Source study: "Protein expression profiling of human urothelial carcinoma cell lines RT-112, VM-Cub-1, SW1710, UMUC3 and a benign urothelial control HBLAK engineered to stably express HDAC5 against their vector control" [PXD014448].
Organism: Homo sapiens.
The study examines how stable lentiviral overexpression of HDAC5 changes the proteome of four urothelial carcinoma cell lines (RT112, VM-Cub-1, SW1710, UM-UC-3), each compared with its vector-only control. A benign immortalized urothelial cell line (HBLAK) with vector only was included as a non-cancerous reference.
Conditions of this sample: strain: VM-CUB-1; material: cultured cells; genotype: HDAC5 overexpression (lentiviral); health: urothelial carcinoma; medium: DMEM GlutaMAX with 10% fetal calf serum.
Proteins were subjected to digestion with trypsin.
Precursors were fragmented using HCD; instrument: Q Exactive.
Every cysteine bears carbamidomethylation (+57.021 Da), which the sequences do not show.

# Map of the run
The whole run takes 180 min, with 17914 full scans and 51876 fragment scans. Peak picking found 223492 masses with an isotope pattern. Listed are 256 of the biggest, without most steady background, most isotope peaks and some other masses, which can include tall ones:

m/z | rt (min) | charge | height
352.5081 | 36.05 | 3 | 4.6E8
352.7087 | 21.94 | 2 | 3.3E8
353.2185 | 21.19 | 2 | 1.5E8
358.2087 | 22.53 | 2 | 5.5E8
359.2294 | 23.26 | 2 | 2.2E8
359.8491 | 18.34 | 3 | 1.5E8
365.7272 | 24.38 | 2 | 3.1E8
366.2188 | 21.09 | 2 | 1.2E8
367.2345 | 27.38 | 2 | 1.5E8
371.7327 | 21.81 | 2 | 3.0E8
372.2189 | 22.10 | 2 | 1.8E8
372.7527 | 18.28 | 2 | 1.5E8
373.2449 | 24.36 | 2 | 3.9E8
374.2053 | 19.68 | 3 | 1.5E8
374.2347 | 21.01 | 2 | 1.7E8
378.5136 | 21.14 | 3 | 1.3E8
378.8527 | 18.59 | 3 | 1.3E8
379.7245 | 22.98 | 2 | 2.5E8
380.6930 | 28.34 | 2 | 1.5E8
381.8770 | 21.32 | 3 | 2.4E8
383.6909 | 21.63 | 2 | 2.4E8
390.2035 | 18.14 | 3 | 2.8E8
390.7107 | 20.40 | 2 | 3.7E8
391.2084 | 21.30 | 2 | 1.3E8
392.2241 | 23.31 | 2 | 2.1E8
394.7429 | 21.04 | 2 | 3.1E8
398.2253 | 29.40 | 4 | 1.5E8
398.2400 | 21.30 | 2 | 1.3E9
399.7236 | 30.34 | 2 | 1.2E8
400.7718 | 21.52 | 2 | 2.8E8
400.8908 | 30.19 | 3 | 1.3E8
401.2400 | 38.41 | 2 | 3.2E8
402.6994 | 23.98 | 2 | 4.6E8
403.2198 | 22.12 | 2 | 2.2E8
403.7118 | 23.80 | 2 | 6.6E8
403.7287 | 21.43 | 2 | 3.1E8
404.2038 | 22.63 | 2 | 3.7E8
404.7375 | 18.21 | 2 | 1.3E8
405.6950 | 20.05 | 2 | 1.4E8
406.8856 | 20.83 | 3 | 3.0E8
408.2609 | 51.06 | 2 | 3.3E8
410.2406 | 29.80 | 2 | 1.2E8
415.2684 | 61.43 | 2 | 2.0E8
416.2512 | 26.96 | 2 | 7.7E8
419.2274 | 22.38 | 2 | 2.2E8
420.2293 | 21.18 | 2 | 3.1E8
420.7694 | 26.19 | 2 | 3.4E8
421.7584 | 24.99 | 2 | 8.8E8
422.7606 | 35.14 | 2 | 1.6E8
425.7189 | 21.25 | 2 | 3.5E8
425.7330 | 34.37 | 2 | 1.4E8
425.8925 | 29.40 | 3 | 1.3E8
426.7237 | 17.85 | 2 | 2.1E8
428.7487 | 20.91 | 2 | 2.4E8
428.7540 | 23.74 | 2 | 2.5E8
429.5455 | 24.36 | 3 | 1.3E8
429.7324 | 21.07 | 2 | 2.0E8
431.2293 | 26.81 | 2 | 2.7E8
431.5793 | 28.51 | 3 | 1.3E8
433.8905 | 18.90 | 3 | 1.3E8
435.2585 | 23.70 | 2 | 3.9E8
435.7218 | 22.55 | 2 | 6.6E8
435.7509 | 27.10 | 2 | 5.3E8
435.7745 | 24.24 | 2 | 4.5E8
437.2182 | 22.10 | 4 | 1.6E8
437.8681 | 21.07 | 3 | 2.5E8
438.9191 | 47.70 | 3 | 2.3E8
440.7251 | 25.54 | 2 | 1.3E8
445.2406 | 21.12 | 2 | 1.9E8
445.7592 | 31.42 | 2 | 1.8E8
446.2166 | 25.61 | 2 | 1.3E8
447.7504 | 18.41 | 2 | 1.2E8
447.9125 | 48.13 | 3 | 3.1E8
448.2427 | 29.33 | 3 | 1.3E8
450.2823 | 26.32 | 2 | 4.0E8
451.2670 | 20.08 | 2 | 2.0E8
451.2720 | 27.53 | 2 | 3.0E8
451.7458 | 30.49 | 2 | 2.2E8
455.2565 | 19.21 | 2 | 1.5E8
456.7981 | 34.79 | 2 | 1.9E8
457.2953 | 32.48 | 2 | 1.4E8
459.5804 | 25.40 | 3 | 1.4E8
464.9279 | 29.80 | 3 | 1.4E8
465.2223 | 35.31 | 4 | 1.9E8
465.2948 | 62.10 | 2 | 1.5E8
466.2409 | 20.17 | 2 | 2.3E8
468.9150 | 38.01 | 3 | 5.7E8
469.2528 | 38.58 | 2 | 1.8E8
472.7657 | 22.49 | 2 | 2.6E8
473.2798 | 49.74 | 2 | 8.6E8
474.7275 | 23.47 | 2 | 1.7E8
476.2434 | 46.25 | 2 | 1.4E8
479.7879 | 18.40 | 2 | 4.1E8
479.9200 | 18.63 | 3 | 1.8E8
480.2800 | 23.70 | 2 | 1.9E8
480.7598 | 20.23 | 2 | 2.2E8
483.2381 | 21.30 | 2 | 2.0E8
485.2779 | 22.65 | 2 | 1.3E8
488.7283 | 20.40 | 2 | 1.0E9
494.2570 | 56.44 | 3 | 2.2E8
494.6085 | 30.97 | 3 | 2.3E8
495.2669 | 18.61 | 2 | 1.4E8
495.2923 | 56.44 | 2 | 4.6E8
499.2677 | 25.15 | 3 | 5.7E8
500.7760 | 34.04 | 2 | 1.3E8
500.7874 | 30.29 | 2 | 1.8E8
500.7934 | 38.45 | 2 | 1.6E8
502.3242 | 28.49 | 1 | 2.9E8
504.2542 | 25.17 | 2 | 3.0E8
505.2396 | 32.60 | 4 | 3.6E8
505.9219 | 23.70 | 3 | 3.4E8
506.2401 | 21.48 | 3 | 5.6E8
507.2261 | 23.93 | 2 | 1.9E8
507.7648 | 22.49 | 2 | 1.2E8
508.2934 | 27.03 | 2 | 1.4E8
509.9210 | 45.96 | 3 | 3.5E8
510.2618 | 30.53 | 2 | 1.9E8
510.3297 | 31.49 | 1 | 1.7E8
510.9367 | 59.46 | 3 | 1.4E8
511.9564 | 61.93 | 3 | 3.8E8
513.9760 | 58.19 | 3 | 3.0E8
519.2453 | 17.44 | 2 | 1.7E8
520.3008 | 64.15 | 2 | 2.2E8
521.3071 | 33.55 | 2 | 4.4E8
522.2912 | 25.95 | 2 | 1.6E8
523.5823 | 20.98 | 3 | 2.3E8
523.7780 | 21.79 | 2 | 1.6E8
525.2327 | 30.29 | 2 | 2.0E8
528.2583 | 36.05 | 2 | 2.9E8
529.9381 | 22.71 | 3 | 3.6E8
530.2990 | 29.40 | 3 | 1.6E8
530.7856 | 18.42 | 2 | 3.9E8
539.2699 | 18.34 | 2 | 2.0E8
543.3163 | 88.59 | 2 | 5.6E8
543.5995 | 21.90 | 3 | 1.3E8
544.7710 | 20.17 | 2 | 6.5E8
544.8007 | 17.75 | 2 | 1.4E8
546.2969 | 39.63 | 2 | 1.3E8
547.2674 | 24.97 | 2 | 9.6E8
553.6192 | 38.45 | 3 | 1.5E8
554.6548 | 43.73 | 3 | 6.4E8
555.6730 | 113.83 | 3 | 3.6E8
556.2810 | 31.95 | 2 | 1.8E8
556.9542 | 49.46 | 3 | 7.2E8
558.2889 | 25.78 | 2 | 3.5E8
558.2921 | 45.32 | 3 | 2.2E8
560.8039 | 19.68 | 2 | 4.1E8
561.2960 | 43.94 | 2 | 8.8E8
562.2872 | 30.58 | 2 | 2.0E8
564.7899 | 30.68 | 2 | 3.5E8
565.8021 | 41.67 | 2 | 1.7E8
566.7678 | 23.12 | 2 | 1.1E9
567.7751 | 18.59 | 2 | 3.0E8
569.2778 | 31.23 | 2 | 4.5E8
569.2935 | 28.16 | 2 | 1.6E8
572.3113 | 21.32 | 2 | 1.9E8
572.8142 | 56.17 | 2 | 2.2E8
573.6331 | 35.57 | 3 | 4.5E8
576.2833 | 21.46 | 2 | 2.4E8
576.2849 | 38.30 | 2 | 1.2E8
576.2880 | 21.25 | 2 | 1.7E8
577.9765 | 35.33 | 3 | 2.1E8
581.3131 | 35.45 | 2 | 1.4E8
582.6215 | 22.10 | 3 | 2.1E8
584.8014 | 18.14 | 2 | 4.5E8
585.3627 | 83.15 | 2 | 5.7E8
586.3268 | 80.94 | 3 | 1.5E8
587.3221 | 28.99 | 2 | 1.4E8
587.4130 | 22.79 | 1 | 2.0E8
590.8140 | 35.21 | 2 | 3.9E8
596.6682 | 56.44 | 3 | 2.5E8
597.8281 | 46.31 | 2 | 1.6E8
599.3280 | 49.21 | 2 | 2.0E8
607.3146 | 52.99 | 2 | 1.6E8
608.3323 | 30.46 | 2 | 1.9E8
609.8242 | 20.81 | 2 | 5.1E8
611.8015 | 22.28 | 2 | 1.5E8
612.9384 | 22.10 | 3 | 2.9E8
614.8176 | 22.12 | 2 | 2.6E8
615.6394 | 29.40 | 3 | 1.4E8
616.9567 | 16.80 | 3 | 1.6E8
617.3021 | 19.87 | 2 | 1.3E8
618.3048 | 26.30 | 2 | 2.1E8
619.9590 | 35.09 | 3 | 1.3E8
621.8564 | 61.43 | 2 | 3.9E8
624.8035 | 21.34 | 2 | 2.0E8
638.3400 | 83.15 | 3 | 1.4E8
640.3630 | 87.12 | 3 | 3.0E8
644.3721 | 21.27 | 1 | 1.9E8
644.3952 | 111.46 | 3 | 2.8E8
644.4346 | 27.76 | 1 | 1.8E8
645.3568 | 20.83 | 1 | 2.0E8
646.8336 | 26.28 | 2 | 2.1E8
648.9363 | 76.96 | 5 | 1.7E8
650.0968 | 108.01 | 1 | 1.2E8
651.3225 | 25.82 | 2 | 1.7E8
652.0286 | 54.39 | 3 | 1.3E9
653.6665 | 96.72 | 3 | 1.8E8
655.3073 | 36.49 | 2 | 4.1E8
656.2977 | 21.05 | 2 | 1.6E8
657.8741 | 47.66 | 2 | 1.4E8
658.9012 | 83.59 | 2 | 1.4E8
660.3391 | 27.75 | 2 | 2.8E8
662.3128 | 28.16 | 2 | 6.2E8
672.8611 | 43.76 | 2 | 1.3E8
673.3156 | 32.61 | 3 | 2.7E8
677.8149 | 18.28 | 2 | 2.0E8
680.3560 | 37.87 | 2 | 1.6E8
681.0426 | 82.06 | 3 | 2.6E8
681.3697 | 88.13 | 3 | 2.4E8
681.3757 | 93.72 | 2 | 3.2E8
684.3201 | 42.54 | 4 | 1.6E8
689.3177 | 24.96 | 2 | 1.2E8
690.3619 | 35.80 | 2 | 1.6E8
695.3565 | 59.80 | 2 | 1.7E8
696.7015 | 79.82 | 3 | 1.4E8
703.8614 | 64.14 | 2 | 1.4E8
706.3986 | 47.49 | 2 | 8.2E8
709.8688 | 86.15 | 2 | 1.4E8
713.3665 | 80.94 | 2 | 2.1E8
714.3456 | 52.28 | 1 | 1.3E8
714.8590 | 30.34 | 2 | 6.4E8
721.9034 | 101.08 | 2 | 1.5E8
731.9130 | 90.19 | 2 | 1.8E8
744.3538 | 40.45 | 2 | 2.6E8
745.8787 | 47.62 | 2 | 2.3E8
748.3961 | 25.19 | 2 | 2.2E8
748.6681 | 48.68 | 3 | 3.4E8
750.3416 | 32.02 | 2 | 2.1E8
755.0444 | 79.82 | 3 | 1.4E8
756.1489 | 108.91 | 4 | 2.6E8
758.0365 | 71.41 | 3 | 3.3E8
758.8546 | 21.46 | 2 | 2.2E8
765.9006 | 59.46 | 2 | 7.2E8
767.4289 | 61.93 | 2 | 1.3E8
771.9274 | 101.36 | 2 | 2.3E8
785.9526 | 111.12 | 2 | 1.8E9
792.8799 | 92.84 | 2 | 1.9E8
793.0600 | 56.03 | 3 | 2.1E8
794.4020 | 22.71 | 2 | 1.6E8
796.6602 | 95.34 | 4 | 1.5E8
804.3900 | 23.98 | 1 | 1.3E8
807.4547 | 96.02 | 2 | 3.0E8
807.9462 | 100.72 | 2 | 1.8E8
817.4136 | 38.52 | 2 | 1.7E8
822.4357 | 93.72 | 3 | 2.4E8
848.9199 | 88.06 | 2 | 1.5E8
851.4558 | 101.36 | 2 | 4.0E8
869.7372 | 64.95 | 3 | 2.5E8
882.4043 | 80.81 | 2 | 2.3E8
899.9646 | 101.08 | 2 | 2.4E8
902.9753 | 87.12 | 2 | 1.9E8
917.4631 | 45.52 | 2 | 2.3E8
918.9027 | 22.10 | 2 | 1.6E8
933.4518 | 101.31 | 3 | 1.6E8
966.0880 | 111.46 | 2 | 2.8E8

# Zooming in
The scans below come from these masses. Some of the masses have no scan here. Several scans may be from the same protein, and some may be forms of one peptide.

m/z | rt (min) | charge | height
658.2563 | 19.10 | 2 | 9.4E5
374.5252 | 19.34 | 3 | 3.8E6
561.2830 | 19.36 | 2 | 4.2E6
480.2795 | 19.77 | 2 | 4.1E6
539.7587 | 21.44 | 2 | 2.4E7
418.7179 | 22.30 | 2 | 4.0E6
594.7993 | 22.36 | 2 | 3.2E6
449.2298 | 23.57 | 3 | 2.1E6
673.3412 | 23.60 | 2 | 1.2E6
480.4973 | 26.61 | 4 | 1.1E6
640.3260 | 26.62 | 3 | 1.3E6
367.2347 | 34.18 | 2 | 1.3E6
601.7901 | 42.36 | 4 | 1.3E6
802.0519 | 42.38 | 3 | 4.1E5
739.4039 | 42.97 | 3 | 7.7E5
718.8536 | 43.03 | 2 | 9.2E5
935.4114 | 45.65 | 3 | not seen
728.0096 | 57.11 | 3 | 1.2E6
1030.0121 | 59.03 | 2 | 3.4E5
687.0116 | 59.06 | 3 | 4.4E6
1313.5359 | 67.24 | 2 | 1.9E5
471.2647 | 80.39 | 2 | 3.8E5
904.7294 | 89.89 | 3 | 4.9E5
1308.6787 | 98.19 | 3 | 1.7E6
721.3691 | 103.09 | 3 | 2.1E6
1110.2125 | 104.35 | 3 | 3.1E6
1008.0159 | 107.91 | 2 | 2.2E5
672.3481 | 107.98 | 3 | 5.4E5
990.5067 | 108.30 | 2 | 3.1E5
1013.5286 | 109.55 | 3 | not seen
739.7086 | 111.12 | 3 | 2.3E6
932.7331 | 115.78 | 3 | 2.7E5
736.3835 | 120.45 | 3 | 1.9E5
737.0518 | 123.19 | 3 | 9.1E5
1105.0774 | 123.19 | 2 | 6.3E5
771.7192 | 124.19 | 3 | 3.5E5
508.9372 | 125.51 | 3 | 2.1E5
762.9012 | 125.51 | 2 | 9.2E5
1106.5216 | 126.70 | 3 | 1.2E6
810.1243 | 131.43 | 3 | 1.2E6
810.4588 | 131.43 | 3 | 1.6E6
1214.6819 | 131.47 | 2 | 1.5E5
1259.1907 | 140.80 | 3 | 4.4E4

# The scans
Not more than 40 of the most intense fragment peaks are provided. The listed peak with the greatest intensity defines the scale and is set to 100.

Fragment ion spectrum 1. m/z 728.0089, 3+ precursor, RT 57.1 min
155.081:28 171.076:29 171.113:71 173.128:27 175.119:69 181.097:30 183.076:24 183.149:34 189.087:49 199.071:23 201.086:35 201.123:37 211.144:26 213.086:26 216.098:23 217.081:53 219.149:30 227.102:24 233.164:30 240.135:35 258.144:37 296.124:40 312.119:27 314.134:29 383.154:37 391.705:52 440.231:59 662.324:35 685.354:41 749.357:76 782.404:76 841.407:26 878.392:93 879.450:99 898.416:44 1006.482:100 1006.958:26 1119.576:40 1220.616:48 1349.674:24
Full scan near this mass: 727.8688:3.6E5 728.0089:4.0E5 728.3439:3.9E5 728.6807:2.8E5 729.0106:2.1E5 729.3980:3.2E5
Likeliest peptide: GLSEDTTEETLKESFD(-18.01)GSVR
Assignment confidence: 60%
Close rivals: GLSEDTTEETLKESFDGS(-18.01)VR (25%)
Too few site-determining ions to place the modification firmly.
Source protein: Nucleolin (NCL, P19338)
Peaks accounted for, taking the likeliest candidate:
y1: 175.119
y6: 662.324
y7: 749.357
y8: 878.392
y9: 1006.482
y10: 1119.576
y11: 1220.616
y12: 1349.674
y16^2: 898.416
b2: 171.113
b3: 258.144
b3-H2O: 240.135

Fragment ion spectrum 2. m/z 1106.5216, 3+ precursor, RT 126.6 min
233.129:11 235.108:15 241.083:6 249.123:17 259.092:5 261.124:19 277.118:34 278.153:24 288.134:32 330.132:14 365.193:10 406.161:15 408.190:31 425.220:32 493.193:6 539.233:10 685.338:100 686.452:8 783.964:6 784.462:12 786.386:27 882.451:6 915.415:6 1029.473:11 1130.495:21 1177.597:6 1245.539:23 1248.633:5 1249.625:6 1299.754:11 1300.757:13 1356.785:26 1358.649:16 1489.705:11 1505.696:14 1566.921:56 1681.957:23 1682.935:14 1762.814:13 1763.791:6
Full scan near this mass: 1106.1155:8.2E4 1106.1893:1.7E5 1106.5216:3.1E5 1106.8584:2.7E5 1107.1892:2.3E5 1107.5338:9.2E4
Likeliest peptide: ASFEEASNQLINHIEQFLDTNETPYFMK as its M+1 isotope
Assignment confidence: 75%
Close rivals: ASFEEASN(+0.98)QLINHIEQFLDTNETPYFMK (5%); ASFEEASNQLIN(+0.98)HIEQFLDTNETPYFMK (5%)
Source protein: X-ray repair cross-complementing protein 5 (XRCC5, P13010)
Peaks accounted for, taking the likeliest candidate:
y2: 278.153
y3: 425.220
y5: 685.338
y6: 786.386
y7: 915.415
y8: 1029.473
y10: 1245.539
y11: 1358.649
y12: 1505.696
y14: 1762.814
y2-NH3: 261.124
y3-NH3: 408.190
b3-H2O: 288.134
SF internal: 235.108
EE-H2O internal: 241.083
FE-CO internal: 249.123
EE internal: 259.092
FE internal: 277.118
EEA internal: 330.132
INH internal: 365.193
FEE internal: 406.161
SFEE internal: 493.193
PYFM internal: 539.233

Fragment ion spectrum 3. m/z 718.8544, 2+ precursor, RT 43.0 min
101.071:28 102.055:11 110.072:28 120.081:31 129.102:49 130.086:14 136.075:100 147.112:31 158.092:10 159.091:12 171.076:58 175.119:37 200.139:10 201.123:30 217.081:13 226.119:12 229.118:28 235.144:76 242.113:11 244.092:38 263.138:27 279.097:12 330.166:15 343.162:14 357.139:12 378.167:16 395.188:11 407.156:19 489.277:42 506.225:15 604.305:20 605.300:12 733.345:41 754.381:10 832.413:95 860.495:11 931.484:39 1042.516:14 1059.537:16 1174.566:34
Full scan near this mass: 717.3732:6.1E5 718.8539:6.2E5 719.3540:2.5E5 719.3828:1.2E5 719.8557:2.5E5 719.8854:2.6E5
Likeliest peptide: VYDQVVEDLNSR
Assignment confidence: 99%
Source protein: RNA polymerase II subunit A C-terminal domain phosphatase SSU72 (SSU72, Q9NP77)
Peaks accounted for:
y1: 175.119
y4: 489.277
y5: 604.305
y6: 733.345
y7: 832.413
y8: 931.484
y9: 1059.537
y10: 1174.566
b2: 263.138
b3: 378.167
b4: 506.225
y1-NH3: 158.092
y9-NH3: 1042.516
a2: 235.144
VE-CO internal: 201.123
VE internal: 229.118
DQ internal: 244.092
YD internal: 279.097
DQV internal: 343.162
YDQ internal: 407.156
imm Q: 101.071
imm E: 102.055
imm Y: 136.075

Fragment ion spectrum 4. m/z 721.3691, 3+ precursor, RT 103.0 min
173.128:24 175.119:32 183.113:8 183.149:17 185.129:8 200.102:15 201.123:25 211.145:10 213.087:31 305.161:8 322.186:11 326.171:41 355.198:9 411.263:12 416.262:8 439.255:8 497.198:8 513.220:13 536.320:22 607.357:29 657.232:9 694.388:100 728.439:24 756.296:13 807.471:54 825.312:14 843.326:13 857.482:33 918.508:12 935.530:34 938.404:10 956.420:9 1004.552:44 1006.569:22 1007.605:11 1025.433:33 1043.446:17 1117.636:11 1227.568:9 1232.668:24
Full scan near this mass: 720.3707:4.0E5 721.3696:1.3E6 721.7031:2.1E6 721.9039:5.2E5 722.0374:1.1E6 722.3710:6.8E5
Likeliest peptide: ETEHCVSLSLAQLSATIFR
Assignment confidence: 99%
Source protein: Importin-4 (IPO4, Q8TEX9)
Peaks accounted for:
y1: 175.119
y2: 322.186
y4: 536.320
y5: 607.357
y6: 694.388
y7: 807.471
y8: 935.530
y9: 1006.569
b4: 497.198
b5: 657.232
b6: 756.296
b7: 843.326
b8: 956.420
b9: 1043.446
b11: 1227.568
y2-NH3: 305.161
y8-NH3: 918.508
b2-H2O: 213.087
b7-H2O: 825.312
b8-H2O: 938.404
b9-H2O: 1025.433
b9-H2O^2: 513.220
SL-CO internal: 173.128
SL-H2O internal: 183.113
LA internal: 185.129
AQ internal: 200.102
SL internal: 201.123
Likely also present: LPDIFEAQIAGLR (2+, m/z 721.90): b2 211.145, b3 326.171, y4 416.262, b4 439.255, y7 728.439, y8 857.482, y9 1004.552, y10 1117.636, y11 1232.668

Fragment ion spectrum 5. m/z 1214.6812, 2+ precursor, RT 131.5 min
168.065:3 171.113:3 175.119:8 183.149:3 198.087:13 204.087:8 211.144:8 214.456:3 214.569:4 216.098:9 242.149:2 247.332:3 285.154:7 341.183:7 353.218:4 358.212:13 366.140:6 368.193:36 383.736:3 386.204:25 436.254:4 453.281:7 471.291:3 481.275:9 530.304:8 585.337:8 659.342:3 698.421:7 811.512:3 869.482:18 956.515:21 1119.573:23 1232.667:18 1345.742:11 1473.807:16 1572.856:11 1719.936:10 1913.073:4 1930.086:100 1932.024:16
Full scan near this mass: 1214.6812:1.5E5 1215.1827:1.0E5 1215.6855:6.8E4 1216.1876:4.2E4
Likeliest peptide: GLNTIPLFVQLLYSPIENIQR
Assignment confidence: 99%
Source protein: Catenin beta-1 (CTNNB1, P35222)
Peaks accounted for:
y1: 175.119
y4: 530.304
y5: 659.342
y7: 869.482
y8: 956.515
y9: 1119.573
y10: 1232.667
y11: 1345.742
y12: 1473.807
y13: 1572.856
y14: 1719.936
y16: 1930.086
b2: 171.113
b3: 285.154
b4: 386.204
y16-NH3: 1913.073
b4-H2O: 368.193
b5-H2O: 481.275
IP-CO internal: 183.149
NT-H2O internal: 198.087
IP internal: 211.144
NT internal: 216.098
QL internal: 242.149
PLF internal: 358.212
PLFVQ internal: 585.337
PLFVQL internal: 698.421

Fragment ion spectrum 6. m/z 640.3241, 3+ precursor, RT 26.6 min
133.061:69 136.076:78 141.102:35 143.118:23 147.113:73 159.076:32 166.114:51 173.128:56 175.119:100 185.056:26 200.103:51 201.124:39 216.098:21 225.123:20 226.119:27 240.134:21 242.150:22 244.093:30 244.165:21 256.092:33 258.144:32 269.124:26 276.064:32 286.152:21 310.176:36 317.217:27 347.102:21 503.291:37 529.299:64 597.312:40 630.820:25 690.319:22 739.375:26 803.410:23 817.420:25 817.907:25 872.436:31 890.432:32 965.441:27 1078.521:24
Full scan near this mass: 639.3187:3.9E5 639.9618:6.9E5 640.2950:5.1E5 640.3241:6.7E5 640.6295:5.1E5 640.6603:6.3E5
Likeliest peptide: ERPQVELTFEETERR
Assignment confidence: 90%
Source protein: Large ribosomal subunit protein mL40 (MRPL40, Q9NQ50)
Peaks accounted for:
y1: 175.119
y2^2: 166.114
y13^2: 817.420
y14^3: 597.312
b2: 286.152
b6: 739.375
b2-NH3: 269.124

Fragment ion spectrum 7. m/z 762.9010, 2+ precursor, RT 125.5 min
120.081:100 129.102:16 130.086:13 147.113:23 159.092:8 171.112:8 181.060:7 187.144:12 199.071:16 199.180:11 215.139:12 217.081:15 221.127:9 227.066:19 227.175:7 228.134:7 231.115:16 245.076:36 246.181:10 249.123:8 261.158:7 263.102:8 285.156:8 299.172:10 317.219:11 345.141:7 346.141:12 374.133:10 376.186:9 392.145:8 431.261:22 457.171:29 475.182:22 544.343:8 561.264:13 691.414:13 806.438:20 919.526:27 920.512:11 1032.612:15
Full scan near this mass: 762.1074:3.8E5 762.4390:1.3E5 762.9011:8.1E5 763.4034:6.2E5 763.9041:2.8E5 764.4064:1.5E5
Likeliest peptide: EDFTLLDFINAVK
Assignment confidence: 99%
Source protein: Ubiquitin-like modifier-activating enzyme 6 (UBA6, A0AVT1)
Peaks accounted for:
y1: 147.113
y2: 246.181
y3: 317.219
y4: 431.261
y5: 544.343
y6: 691.414
y7: 806.438
y8: 919.526
y9: 1032.612
b2: 245.076
b3: 392.145
y1-H2O: 129.102
y1-NH3: 130.086
b2-H2O: 227.066
b3-H2O: 374.133
b4-H2O: 475.182
a2: 217.081
AV internal: 171.112
TL-CO internal: 187.144
LL-CO internal: 199.180
TL internal: 215.139
FT-CO internal: 221.127
LL internal: 227.175
IN internal: 228.134
FT-H2O internal: 231.115
FT internal: 249.123
FI internal: 261.158
DF internal: 263.102
NAV internal: 285.156
INA internal: 299.172
LDF internal: 376.186
imm F: 120.081

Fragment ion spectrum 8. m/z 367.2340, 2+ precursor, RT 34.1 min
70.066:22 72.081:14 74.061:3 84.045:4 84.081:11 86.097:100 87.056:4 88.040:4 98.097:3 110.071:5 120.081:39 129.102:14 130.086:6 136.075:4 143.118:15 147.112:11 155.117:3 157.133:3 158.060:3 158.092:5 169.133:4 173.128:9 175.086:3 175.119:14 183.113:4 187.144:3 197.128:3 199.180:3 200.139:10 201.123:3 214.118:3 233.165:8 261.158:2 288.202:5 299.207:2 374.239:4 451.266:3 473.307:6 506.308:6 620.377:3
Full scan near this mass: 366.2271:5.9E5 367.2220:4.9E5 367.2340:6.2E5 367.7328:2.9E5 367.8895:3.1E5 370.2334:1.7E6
Likeliest peptide: LFVGGIK
Assignment confidence: 70%
Source protein: Heterogeneous nuclear ribonucleoprotein A1 (HNRNPA1, P09651) (or a close relative), if the peptide is right
Peaks accounted for:
y1: 147.112
y4: 374.239
y5: 473.307
y6: 620.377
b2: 261.158
y1-H2O: 129.102
y1-NH3: 130.086
y3-H2O: 299.207
a2: 233.165
VGG internal: 214.118
imm V: 72.081
imm K-NH3: 84.081
imm L/I: 86.097
imm F: 120.081

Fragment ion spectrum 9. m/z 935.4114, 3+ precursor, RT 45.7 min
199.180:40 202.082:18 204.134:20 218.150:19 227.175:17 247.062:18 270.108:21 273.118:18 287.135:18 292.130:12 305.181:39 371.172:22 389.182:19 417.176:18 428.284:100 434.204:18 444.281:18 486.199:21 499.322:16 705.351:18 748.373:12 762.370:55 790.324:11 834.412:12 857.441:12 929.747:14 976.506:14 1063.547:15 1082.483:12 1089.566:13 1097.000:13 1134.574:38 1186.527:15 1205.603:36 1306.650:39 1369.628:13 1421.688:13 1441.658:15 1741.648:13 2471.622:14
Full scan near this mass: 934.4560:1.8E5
Likeliest peptide: QGTFCVDCETYHTAASTLGSQGQTGK
Assignment confidence: 90%
Source protein: Mediator of RNA polymerase II transcription subunit 20 (MED20, Q9H944)
Peaks accounted for:
y2: 204.134
y3: 305.181
y7: 705.351
y8: 762.370
y10: 976.506
y11: 1063.547
y12: 1134.574
y13: 1205.603
y14: 1306.650
b3: 287.135
b4: 434.204
y9-H2O: 857.441
y21-H2O^2: 1097.000
b3-NH3: 270.108
b4-NH3: 417.176
b7-H2O: 790.324
prec-NH3^3: 929.747
GSQ internal: 273.118

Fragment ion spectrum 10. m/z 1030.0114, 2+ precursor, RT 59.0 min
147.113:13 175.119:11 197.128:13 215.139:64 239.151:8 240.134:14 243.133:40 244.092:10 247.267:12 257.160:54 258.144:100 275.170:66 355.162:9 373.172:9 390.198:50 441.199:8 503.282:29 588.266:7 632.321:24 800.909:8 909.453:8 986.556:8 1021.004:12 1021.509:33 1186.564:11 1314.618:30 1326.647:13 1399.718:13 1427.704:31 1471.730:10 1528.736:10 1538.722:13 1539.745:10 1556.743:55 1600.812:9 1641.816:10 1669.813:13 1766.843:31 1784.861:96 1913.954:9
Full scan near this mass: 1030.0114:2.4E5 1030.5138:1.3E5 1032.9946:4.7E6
Likeliest peptide: ELTDEEAERLQLEIDQK
Assignment confidence: 99%
Source protein: Nuclear migration protein nudC (NUDC, Q9Y266)
Peaks accounted for:
y1: 147.113
y2: 275.170
y3: 390.198
y4: 503.282
y5: 632.321
y8: 986.556
y13: 1600.812
y13^2: 800.909
b2: 243.133
b10: 1186.564
b11: 1314.618
b12: 1427.704
b13: 1556.743
b14: 1669.813
b15: 1784.861
y2-H2O: 257.160
y2-NH3: 258.144
y3-NH3: 373.172
b4-H2O: 441.199
b13-H2O: 1538.722
b15-H2O: 1766.843
a2: 215.139
a13: 1528.736
prec-H2O^2: 1021.004
prec-NH3^2: 1021.509
DQ internal: 244.092

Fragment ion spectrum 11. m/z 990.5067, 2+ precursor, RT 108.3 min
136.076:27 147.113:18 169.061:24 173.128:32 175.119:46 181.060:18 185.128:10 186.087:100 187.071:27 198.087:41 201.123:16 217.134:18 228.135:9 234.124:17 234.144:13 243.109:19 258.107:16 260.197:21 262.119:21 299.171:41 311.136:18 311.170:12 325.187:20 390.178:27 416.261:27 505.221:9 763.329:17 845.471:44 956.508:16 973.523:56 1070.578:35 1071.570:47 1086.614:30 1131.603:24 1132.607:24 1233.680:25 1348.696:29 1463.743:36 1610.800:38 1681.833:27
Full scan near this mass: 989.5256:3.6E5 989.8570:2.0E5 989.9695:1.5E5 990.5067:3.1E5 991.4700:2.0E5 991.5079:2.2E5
Likeliest peptide: GQIAFDDFIQGCIVLQR
Assignment confidence: 99%
Source protein: Programmed cell death protein 6 (PDCD6, O75340)
Peaks accounted for:
y1: 175.119
y3: 416.261
y7: 845.471
y8: 973.523
y9: 1086.614
y10: 1233.680
y11: 1348.696
y12: 1463.743
y13: 1610.800
y14: 1681.833
b2: 186.087
b3: 299.171
b2-NH3: 169.061
IA internal: 185.128

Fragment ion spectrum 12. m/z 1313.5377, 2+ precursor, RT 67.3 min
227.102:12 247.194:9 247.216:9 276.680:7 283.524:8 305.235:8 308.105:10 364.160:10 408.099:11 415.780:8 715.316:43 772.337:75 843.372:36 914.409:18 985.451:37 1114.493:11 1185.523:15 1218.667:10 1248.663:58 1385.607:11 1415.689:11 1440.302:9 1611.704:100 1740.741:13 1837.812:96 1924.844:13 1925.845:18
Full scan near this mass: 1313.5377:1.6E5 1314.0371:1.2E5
Likeliest peptide: FSFCCSPEPEAEAEAAAGPGPCER
Assignment confidence: 99%
Source protein: Sequestosome-1 (SQSTM1, Q13501)
Peaks accounted for:
y6: 715.316
y7: 772.337
y8: 843.372
y9: 914.409
y10: 985.451
y11: 1114.493
y12: 1185.523
y14: 1385.607
y16: 1611.704
y17: 1740.741
y18: 1837.812
y19: 1924.844
b3-H2O: 364.160
PE internal: 227.102
FC internal: 308.105
CCS internal: 408.099
y19 iso1: 1925.845

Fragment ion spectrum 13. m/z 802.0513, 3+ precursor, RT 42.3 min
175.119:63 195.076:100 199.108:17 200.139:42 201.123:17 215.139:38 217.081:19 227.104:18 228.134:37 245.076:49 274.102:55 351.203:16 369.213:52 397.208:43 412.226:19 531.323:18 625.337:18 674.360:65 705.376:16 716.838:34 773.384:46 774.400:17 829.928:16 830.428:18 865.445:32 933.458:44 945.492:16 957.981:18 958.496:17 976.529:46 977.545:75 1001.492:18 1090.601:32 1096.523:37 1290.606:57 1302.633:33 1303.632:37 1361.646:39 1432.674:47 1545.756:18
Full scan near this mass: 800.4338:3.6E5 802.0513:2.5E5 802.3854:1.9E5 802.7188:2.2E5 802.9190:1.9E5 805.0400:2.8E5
Likeliest peptide: SADESGQALLAAGHYASDEVREK
Assignment confidence: 99%
Source protein: Spectrin alpha chain, non-erythrocytic 1 (SPTAN1, Q13813)
Peaks accounted for:
y4: 531.323
y8: 933.458
y9: 1096.523
y11: 1290.606
y12: 1361.646
y13: 1432.674
y13^2: 716.838
y14: 1545.756
y14^2: 773.384
y15^2: 829.928
y16^2: 865.445
y18^2: 957.981
y19^2: 1001.492
b3: 274.102
y15^2 iso1: 830.428

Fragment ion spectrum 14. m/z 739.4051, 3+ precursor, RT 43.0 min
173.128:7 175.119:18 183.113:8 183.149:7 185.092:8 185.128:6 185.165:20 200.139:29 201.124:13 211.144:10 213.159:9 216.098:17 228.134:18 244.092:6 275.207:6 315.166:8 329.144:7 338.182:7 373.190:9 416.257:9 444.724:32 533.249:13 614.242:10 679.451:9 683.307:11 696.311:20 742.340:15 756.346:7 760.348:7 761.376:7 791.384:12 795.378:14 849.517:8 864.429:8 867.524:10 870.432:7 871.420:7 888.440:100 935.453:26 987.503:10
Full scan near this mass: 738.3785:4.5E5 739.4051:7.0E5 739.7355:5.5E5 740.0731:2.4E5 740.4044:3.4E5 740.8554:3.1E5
Likeliest peptide: NIKPLLSTFSQVPGSENEKK
Assignment confidence: 90%
Source protein: THO complex subunit 1 (THOC1, Q96FV9)
Peaks accounted for:
y2: 275.207
y7: 791.384
y8: 888.440
y8^2: 444.724
y9: 987.503
b2: 228.134
b6: 679.451
b8: 867.524
y5-H2O^2: 315.166
y8-H2O: 870.432
y8-NH3: 871.420
b8-H2O: 849.517
a2: 200.139
LS-CO internal: 173.128
LS-H2O internal: 183.113
PL-CO internal: 183.149
LS internal: 201.124
PL internal: 211.144
SQ internal: 216.098
EN internal: 244.092
PGSENE internal: 614.242

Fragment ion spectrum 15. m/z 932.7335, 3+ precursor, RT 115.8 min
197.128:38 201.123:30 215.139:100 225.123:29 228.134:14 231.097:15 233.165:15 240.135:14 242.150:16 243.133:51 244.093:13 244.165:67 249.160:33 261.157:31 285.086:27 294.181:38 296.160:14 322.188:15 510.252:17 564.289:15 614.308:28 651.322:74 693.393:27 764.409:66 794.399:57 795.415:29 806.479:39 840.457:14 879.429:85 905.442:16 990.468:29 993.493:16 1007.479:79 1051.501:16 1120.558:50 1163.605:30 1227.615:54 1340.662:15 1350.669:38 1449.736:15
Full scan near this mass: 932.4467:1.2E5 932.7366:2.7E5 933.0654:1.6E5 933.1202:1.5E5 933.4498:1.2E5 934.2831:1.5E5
Likeliest peptide: WDEDSFYGLWDTNDEQGLNSEFK as its M+1 isotope
Assignment confidence: 60%
Source protein: YLP motif-containing protein 1 (YLPM1, P49750), if the peptide is right
Peaks accounted for:
y2: 294.181
y4: 510.252
y7: 794.399
y9: 1051.501
y8-NH3: 905.442

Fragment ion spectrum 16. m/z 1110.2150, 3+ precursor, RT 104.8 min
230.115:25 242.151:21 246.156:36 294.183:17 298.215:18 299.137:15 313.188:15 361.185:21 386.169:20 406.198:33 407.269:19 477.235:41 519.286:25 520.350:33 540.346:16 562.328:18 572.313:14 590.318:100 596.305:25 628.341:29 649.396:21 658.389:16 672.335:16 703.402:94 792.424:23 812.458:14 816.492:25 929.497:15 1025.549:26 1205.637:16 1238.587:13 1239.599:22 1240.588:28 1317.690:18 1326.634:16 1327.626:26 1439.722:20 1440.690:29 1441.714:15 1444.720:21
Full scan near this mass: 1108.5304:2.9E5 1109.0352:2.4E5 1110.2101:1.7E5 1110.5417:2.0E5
Likeliest peptide: none found

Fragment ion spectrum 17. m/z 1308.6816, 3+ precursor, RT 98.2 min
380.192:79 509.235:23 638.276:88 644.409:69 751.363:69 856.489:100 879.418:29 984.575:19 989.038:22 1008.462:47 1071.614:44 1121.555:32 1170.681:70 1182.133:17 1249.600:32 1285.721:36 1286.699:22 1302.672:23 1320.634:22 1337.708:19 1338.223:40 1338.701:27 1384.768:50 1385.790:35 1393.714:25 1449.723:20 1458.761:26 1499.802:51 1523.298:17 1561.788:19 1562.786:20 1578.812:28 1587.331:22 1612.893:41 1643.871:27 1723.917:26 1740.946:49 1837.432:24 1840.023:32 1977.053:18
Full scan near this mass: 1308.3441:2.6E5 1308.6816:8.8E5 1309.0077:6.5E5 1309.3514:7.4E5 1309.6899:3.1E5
Likeliest peptide: LHEEEIQELQAQIQEQ(+0.98)HVQIDVDVSKPDLTAALR
Assignment confidence: 50%
Close rivals: LHEEEIQELQAQIQ(+0.98)EQHVQIDVDVSKPDLTAALR (30%); LHEEEIQELQAQ(+0.98)IQEQHVQIDVDVSKPDLTAALR (5%)
Too few site-determining ions to place the modification firmly.
Source protein: Vimentin (VIM, P08670)
Peaks accounted for, taking the likeliest candidate:
y6: 644.409
y8: 856.489
y9: 984.575
y10: 1071.614
y11: 1170.681
y12: 1285.721
y13: 1384.768
y14: 1499.802
y15: 1612.893
y16: 1740.946
y17: 1840.023
y18: 1977.053
y18^2: 989.038
y21^2: 1182.133
y23^2: 1302.672
y24^2: 1338.223
y26^2: 1458.761
y27^2: 1523.298
y28^2: 1587.331
y29^2: 1643.871
y32^2: 1837.432
b3: 380.192
b4: 509.235
b5: 638.276
b6: 751.363
b7: 879.418
b8: 1008.462
b9: 1121.555
b10: 1249.600
b11: 1320.634
b13: 1561.788
y16-NH3: 1723.917
y25-NH3^2: 1393.714
y28-NH3^2: 1578.812
b13 iso1: 1562.786

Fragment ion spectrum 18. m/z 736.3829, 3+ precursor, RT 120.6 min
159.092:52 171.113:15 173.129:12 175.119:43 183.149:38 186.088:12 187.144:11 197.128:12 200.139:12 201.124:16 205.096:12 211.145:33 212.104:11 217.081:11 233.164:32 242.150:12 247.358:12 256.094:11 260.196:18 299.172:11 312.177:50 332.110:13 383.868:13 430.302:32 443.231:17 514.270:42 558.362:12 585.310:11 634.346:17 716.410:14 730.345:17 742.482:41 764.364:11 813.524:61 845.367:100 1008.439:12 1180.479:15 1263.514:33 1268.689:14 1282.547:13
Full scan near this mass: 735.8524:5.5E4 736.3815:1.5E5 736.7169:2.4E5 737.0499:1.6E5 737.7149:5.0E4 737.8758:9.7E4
Likeliest peptide: M(+15.99)T(-18.01)LVASEDYGDTLAAIQGLLK
Assignment confidence: 80%
Source protein: Spectrin alpha chain, non-erythrocytic 1 (SPTAN1, Q13813), if the peptide is right
Peaks accounted for:
y2: 260.196
y3^2: 187.144
y4: 430.302
y5: 558.362
y7: 742.482
y8: 813.524
b4: 443.231
b5: 514.270
b7: 730.345
b8: 845.367
b9: 1008.439
b11: 1180.479
b12-H2O: 1263.514
VA internal: 171.113
QG internal: 186.088
T(-18.01)L internal: 197.128
SE internal: 217.081
IQ internal: 242.150
IQG internal: 299.172
SED internal: 332.110

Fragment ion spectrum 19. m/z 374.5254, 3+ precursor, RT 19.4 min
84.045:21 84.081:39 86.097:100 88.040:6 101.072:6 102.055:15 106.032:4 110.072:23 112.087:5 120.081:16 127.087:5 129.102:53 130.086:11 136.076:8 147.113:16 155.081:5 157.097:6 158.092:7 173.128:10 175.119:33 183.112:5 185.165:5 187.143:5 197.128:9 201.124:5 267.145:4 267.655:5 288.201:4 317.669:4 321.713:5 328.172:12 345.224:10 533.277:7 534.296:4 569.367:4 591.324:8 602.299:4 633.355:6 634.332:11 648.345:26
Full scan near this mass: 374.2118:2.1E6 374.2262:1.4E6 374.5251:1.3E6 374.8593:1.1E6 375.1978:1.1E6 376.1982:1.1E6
Likeliest peptide: QFKEEDGLR
Assignment confidence: 95%
Source protein: Vesicle-associated membrane protein-associated protein B/C (VAPB, O95292)
Peaks accounted for:
y1: 175.119
y2: 288.201
y3: 345.224
b4: 533.277
b4^2: 267.145
y1-NH3: 158.092
a1: 101.072
imm E-H2O: 84.045
imm K-NH3: 84.081
imm L/I: 86.097
imm D: 88.040
imm E: 102.055
imm R-NH3: 112.087
imm F: 120.081

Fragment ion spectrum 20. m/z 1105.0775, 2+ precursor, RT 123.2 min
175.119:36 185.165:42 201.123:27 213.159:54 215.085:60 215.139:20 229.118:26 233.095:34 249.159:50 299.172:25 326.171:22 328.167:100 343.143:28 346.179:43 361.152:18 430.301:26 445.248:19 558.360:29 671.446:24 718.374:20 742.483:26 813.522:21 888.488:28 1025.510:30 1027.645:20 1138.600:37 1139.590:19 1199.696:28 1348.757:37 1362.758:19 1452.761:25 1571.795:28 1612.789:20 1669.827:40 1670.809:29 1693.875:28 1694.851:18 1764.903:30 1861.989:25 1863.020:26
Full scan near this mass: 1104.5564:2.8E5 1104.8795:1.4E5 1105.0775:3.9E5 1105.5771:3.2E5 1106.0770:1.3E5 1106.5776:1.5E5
Likeliest peptide: MTLVASEDYGDTLAAIQGLLK
Assignment confidence: 99%
Source protein: Spectrin alpha chain, non-erythrocytic 1 (SPTAN1, Q13813)
Peaks accounted for:
y4: 430.301
y5: 558.360
y6: 671.446
y7: 742.483
y8: 813.522
y10: 1027.645
y12: 1199.696
y13: 1362.758
y16: 1693.875
y17: 1764.903
b2: 233.095
b3: 346.179
b4: 445.248
b2-H2O: 215.085
b3-H2O: 328.167
LV-CO internal: 185.165
LV internal: 213.159
TL internal: 215.139
IQG internal: 299.172

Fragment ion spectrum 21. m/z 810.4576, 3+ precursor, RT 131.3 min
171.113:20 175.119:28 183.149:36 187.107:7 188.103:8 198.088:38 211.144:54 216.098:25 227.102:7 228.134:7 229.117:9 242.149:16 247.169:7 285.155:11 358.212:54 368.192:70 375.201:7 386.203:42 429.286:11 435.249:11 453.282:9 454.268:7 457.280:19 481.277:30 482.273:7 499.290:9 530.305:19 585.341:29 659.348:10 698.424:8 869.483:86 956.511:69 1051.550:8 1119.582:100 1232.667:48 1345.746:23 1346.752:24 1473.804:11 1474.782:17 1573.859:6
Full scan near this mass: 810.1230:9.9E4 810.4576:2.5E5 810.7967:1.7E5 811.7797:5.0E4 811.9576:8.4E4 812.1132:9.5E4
Likeliest peptide: GLNTIPLFVQLLYSPIENIQR as its M+1 isotope
Assignment confidence: 80%
Close rivals: GLNTIPLFVQ(+0.98)LLYSPIENIQR (10%)
The extra dalton could be deamidation or an isotope peak.
Source protein: Catenin beta-1 (CTNNB1, P35222)
Peaks accounted for, taking the likeliest candidate:
y1: 175.119
y4: 530.305
y5: 659.348
y7: 869.483
y7^2: 435.249
y8: 956.511
y9: 1119.582
y10: 1232.667
y11: 1345.746
y12: 1473.804
b2: 171.113
b3: 285.155
b4: 386.203
b5: 499.290
b4-H2O: 368.192
b5-H2O: 481.277
IP-CO internal: 183.149
NT-CO internal: 188.103
NT-H2O internal: 198.088
IP internal: 211.144
NT internal: 216.098
LN internal: 228.134
QL internal: 242.149
PLF internal: 358.212
FVQ internal: 375.201
PLFV internal: 457.280
PLFVQ internal: 585.341
PLFVQL internal: 698.424
y11 iso1: 1346.752

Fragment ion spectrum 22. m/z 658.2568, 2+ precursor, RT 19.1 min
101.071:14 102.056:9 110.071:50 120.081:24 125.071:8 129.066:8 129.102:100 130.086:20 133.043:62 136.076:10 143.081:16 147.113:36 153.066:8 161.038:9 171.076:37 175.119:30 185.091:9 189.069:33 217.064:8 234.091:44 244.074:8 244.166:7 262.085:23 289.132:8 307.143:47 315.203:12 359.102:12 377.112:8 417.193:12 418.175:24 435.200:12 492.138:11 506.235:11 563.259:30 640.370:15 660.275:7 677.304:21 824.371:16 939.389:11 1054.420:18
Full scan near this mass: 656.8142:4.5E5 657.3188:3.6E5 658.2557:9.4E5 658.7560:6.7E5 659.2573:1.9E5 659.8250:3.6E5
Likeliest peptide: CTDDFNGAQCK
Assignment confidence: 99%
Source protein: 26S proteasome regulatory subunit 6A (PSMC3, P17980)
Peaks accounted for:
y1: 147.113
y2: 307.143
y3: 435.200
y4: 506.235
y5: 563.259
y6: 677.304
y7: 824.371
y8: 939.389
y9: 1054.420
b2: 262.085
b3: 377.112
b4: 492.138
y1-H2O: 129.102
y1-NH3: 130.086
y2-H2O: 289.132
y3-H2O: 417.193
y3-NH3: 418.175
y6-NH3: 660.275
b2-H2O: 244.074
b3-H2O: 359.102
a1: 133.043
a2: 234.091
GA internal: 129.066
imm Q: 101.071
imm F: 120.081

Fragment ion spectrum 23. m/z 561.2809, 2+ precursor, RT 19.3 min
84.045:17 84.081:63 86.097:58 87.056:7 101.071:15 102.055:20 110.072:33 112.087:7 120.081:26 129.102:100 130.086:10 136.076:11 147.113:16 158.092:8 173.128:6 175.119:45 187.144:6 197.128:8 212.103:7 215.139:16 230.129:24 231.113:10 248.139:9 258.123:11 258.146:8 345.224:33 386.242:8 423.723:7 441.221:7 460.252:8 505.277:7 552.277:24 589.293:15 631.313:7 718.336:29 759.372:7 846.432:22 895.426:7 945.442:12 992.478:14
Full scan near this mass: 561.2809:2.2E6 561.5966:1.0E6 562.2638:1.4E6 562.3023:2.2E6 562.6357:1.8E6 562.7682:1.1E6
Likeliest peptide: QFKEEDGLR
Assignment confidence: 99%
Source protein: Vesicle-associated membrane protein-associated protein B/C (VAPB, O95292)
Peaks accounted for:
y1: 175.119
y3: 345.224
y4: 460.252
y5: 589.293
y6: 718.336
y7: 846.432
y7^2: 423.723
y1-NH3: 158.092
b2-H2O: 258.123
a1: 101.071
a2: 248.139
prec-H2O^2: 552.277
KE internal: 258.146
imm E-H2O: 84.045
imm K-NH3: 84.081
imm L/I: 86.097
imm E: 102.055
imm R-NH3: 112.087
imm F: 120.081

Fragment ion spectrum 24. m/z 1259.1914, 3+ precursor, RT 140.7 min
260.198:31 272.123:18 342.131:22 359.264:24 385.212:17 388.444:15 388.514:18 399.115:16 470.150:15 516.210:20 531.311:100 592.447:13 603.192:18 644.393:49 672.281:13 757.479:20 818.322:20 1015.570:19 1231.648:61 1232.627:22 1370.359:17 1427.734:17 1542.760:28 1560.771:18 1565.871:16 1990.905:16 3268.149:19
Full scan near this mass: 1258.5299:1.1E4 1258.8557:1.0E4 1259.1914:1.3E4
Likeliest peptide: unassigned

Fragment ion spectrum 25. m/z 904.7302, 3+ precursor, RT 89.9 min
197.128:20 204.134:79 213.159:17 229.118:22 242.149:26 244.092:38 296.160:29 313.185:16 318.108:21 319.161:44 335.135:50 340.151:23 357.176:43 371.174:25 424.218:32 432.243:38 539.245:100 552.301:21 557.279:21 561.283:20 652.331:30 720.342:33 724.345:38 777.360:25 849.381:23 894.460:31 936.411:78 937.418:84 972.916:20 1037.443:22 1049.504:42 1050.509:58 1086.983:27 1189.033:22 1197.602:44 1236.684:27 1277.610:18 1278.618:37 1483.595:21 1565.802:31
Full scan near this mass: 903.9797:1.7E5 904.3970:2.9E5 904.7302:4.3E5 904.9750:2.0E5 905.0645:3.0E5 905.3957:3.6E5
Likeliest peptide: none found

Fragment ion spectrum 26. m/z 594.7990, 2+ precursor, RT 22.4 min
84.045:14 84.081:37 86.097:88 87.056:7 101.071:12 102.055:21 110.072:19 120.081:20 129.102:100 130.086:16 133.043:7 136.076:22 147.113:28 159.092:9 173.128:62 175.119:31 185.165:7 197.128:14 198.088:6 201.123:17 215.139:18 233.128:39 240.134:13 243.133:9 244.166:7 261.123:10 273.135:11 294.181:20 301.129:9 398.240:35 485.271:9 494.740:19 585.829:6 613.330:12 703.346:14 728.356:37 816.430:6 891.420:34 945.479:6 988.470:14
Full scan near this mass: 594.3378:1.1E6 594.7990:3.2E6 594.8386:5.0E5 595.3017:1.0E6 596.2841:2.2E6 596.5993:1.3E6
Likeliest peptide: SIPYDQSPGPK
Assignment confidence: 99%
Source protein: Growth hormone-inducible transmembrane protein (GHITM, Q9H3K2)
Peaks accounted for:
y1: 147.113
y2: 244.166
y4: 398.240
y5: 485.271
y6: 613.330
y7: 728.356
y8: 891.420
y9: 988.470
y9^2: 494.740
b2: 201.123
y1-H2O: 129.102
y1-NH3: 130.086
a2: 173.128
PY-CO internal: 233.128
PY internal: 261.123
imm Q-NH3: 84.045
imm K-NH3: 84.081
imm L/I: 86.097
imm Q: 101.071
imm Y: 136.076

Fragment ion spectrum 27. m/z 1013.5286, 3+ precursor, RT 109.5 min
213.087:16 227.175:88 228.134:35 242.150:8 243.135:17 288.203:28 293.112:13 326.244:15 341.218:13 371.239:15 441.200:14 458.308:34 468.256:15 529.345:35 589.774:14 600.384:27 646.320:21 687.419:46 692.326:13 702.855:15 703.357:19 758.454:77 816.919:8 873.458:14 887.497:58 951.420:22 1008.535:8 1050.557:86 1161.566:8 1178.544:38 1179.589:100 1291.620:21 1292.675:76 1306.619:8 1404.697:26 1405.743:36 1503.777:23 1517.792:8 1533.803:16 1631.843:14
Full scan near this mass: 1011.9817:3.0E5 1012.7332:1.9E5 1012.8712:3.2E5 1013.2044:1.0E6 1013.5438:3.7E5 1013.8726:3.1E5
Likeliest peptide: no peptide assigned

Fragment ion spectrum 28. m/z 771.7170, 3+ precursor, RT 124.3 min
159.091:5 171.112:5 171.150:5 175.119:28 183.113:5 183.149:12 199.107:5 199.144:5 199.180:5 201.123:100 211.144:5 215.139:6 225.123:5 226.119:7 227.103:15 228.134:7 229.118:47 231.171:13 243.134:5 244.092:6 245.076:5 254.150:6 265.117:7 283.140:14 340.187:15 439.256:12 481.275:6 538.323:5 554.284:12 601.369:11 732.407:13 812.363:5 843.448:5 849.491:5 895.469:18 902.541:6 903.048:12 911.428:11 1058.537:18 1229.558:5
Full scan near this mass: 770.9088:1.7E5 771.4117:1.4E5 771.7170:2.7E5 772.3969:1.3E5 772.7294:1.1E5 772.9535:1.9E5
Likeliest peptide: DIVDAGLAGDTNLYYMALIER
Assignment confidence: 90%
Source protein: THO complex subunit 5 (THOC5, Q13769)
Peaks accounted for:
y1: 175.119
y5: 601.369
y6: 732.407
y7: 895.469
y8: 1058.537
b2: 229.118
a2: 201.123
GL internal: 171.112
IE-CO internal: 215.139
IE-H2O internal: 225.123
NL internal: 228.134
IE internal: 243.134
DAG internal: 244.092

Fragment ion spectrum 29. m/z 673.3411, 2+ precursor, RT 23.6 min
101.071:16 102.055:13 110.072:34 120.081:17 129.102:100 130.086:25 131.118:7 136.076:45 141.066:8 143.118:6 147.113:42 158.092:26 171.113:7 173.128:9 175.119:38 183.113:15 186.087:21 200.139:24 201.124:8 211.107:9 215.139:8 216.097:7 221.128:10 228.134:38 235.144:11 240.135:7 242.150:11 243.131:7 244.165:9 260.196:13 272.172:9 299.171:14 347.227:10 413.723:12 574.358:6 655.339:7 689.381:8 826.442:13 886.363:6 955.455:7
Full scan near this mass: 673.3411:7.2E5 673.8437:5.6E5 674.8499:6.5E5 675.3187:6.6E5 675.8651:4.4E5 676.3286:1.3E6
Likeliest peptide: LNYEHDNISLK
Assignment confidence: 99%
Source protein: U3 small nucleolar RNA-associated protein 4 homolog (UTP4, Q969X6)
Peaks accounted for:
y1: 147.113
y2: 260.196
y3: 347.227
y5: 574.358
y6: 689.381
y7: 826.442
y7^2: 413.723
b2: 228.134
b7: 886.363
y1-H2O: 129.102
y1-NH3: 130.086
b2-NH3: 211.107
a2: 200.139
IS-CO internal: 173.128
IS-H2O internal: 183.113
IS internal: 201.124
imm E: 102.055
imm H: 110.072
imm Y: 136.076

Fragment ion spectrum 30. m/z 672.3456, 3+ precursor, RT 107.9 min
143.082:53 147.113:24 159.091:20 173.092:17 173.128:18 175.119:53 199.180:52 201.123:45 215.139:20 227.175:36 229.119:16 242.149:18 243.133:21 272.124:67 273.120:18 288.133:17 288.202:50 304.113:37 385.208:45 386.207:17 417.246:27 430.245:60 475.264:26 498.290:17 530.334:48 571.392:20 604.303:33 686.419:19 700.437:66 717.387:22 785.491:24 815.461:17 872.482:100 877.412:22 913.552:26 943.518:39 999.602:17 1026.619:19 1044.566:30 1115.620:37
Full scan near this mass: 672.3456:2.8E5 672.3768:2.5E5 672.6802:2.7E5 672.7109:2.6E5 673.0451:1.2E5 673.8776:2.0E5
Likeliest peptide: ISTILFGAAYTCLEAATGR
Assignment confidence: 90%
Source protein: Aminopeptidase B (RNPEP, Q9H4A4)
Peaks accounted for:
y1: 175.119
y5: 475.264
y6: 604.303
y7: 717.387
y8: 877.412
b2: 201.123
a2: 173.128

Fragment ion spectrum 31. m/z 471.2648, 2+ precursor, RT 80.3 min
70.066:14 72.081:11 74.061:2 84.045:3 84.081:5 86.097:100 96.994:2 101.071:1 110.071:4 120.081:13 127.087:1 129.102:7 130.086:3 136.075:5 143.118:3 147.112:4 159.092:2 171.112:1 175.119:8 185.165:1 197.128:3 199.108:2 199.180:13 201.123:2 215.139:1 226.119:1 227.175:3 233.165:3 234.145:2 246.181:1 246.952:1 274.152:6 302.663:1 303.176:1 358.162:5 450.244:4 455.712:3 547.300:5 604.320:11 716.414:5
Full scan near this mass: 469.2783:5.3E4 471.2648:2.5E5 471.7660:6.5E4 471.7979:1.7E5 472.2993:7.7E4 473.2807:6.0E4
Likeliest peptide: (-17.03)-QIIGPFQR
Assignment confidence: 99%
Source protein: Structural maintenance of chromosomes protein 1A (SMC1A, Q14683)
Peaks accounted for:
y1: 175.119
y2: 303.176
y3: 450.244
y4: 547.300
y4^2: 274.152
y5: 604.320
y5^2: 302.663
a1: 84.045
a2: 197.128
IG-CO internal: 143.118
IG internal: 171.112
II-CO internal: 199.180
II internal: 227.175
imm P: 70.066
imm L/I: 86.097
imm Q: 101.071
imm F: 120.081

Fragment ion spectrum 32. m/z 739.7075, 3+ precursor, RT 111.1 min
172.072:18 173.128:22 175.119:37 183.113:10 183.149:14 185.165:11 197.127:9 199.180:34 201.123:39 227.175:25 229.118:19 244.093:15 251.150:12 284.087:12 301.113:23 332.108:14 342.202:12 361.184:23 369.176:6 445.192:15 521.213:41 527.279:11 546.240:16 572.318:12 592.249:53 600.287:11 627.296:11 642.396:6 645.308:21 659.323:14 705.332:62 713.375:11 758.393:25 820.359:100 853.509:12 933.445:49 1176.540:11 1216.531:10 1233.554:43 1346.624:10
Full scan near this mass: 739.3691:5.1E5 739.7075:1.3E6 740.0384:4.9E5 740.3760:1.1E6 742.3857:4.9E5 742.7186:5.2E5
Likeliest peptide: VTSEDLILIGNELDLACGER
Assignment confidence: 99%
Source protein: Large ribosomal subunit protein bL21m (MRPL21, Q7Z2W9)
Peaks accounted for:
y1: 175.119
y3: 361.184
y4: 521.213
y5: 592.249
y6: 705.332
y7: 820.359
y8: 933.445
y10: 1176.540
y11: 1233.554
y12: 1346.624
b2: 201.123
b6: 645.308
b7: 758.393
y11-NH3: 1216.531
b2-H2O: 183.113
b6-H2O: 627.296
a2: 173.128
GN internal: 172.072
LI-CO internal: 199.180
LI internal: 227.175
DL internal: 229.118
NE internal: 244.093
GNE internal: 301.113
SED internal: 332.108
DLI internal: 342.202
SEDL internal: 445.192

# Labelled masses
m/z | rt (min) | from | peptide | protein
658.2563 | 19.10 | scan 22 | CTDDFNGAQCK | PSMC3
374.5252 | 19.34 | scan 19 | QFKEEDGLR | VAPB
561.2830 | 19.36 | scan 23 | QFKEEDGLR | VAPB
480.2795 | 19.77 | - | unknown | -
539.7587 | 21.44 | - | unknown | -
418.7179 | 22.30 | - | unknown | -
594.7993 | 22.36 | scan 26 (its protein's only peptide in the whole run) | SIPYDQSPGPK | GHITM (rests on one peptide)
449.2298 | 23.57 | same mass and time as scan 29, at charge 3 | LNYEHDNISLK | UTP4
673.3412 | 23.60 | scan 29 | LNYEHDNISLK | UTP4
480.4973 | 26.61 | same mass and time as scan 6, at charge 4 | ERPQVELTFEETERR | MRPL40
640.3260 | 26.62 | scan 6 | ERPQVELTFEETERR | MRPL40
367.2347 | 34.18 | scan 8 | LFVGGIK (uncertain) | HNRNPA1 (or a close relative), if the peptide is right
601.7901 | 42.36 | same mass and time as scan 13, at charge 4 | SADESGQALLAAGHYASDEVREK | SPTAN1
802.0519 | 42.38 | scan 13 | SADESGQALLAAGHYASDEVREK | SPTAN1
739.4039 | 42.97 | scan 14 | NIKPLLSTFSQVPGSENEKK | THOC1
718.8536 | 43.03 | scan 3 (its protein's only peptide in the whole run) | VYDQVVEDLNSR | SSU72 (rests on one peptide)
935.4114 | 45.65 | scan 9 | QGTFCVDCETYHTAASTLGSQGQTGK | MED20
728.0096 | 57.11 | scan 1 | GLSEDTTEETLKESFD(-18.01)GSVR (site uncertain) | NCL
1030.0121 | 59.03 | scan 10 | ELTDEEAERLQLEIDQK | NUDC
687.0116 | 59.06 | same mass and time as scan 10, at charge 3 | ELTDEEAERLQLEIDQK | NUDC
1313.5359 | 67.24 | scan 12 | FSFCCSPEPEAEAEAAAGPGPCER | SQSTM1
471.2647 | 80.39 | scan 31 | (-17.03)-QIIGPFQR | SMC1A
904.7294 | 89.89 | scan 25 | unknown | -
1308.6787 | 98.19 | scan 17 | LHEEEIQELQAQIQEQ(+0.98)HVQIDVDVSKPDLTAALR (site uncertain) | VIM
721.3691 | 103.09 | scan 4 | ETEHCVSLSLAQLSATIFR | IPO4
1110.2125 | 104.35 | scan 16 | unknown | -
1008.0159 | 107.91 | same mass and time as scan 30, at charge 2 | ISTILFGAAYTCLEAATGR | RNPEP
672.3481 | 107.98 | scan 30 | ISTILFGAAYTCLEAATGR | RNPEP
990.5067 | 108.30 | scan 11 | GQIAFDDFIQGCIVLQR | PDCD6
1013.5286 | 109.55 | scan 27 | unknown | -
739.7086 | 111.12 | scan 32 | VTSEDLILIGNELDLACGER | MRPL21
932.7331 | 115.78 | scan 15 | WDEDSFYGLWDTNDEQGLNSEFK as its M+1 isotope (uncertain) | YLPM1, if the peptide is right
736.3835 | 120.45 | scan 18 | M(+15.99)T(-18.01)LVASEDYGDTLAAIQGLLK (uncertain) | SPTAN1, if the peptide is right
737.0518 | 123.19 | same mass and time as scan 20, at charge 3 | MTLVASEDYGDTLAAIQGLLK | SPTAN1
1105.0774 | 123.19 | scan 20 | MTLVASEDYGDTLAAIQGLLK | SPTAN1
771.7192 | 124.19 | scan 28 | DIVDAGLAGDTNLYYMALIER | THOC5
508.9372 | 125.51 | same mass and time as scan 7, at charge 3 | EDFTLLDFINAVK | UBA6
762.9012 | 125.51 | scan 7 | EDFTLLDFINAVK | UBA6
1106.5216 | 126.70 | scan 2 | ASFEEASNQLINHIEQFLDTNETPYFMK as its M+1 isotope (modification uncertain) | XRCC5
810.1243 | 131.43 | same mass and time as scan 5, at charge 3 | GLNTIPLFVQLLYSPIENIQR | CTNNB1
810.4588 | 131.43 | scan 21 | GLNTIPLFVQLLYSPIENIQR as its M+1 isotope (uncertain) | CTNNB1
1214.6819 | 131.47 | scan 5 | GLNTIPLFVQLLYSPIENIQR | CTNNB1
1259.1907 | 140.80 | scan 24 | unknown | -

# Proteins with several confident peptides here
- Scans 13 and 20: 2 peptides of Spectrin alpha chain, non-erythrocytic 1 (SPTAN1, Q13813). These scans cover residues 419-441 and 1890-1910 of its 2472 residues. Scan 18 may belong here too.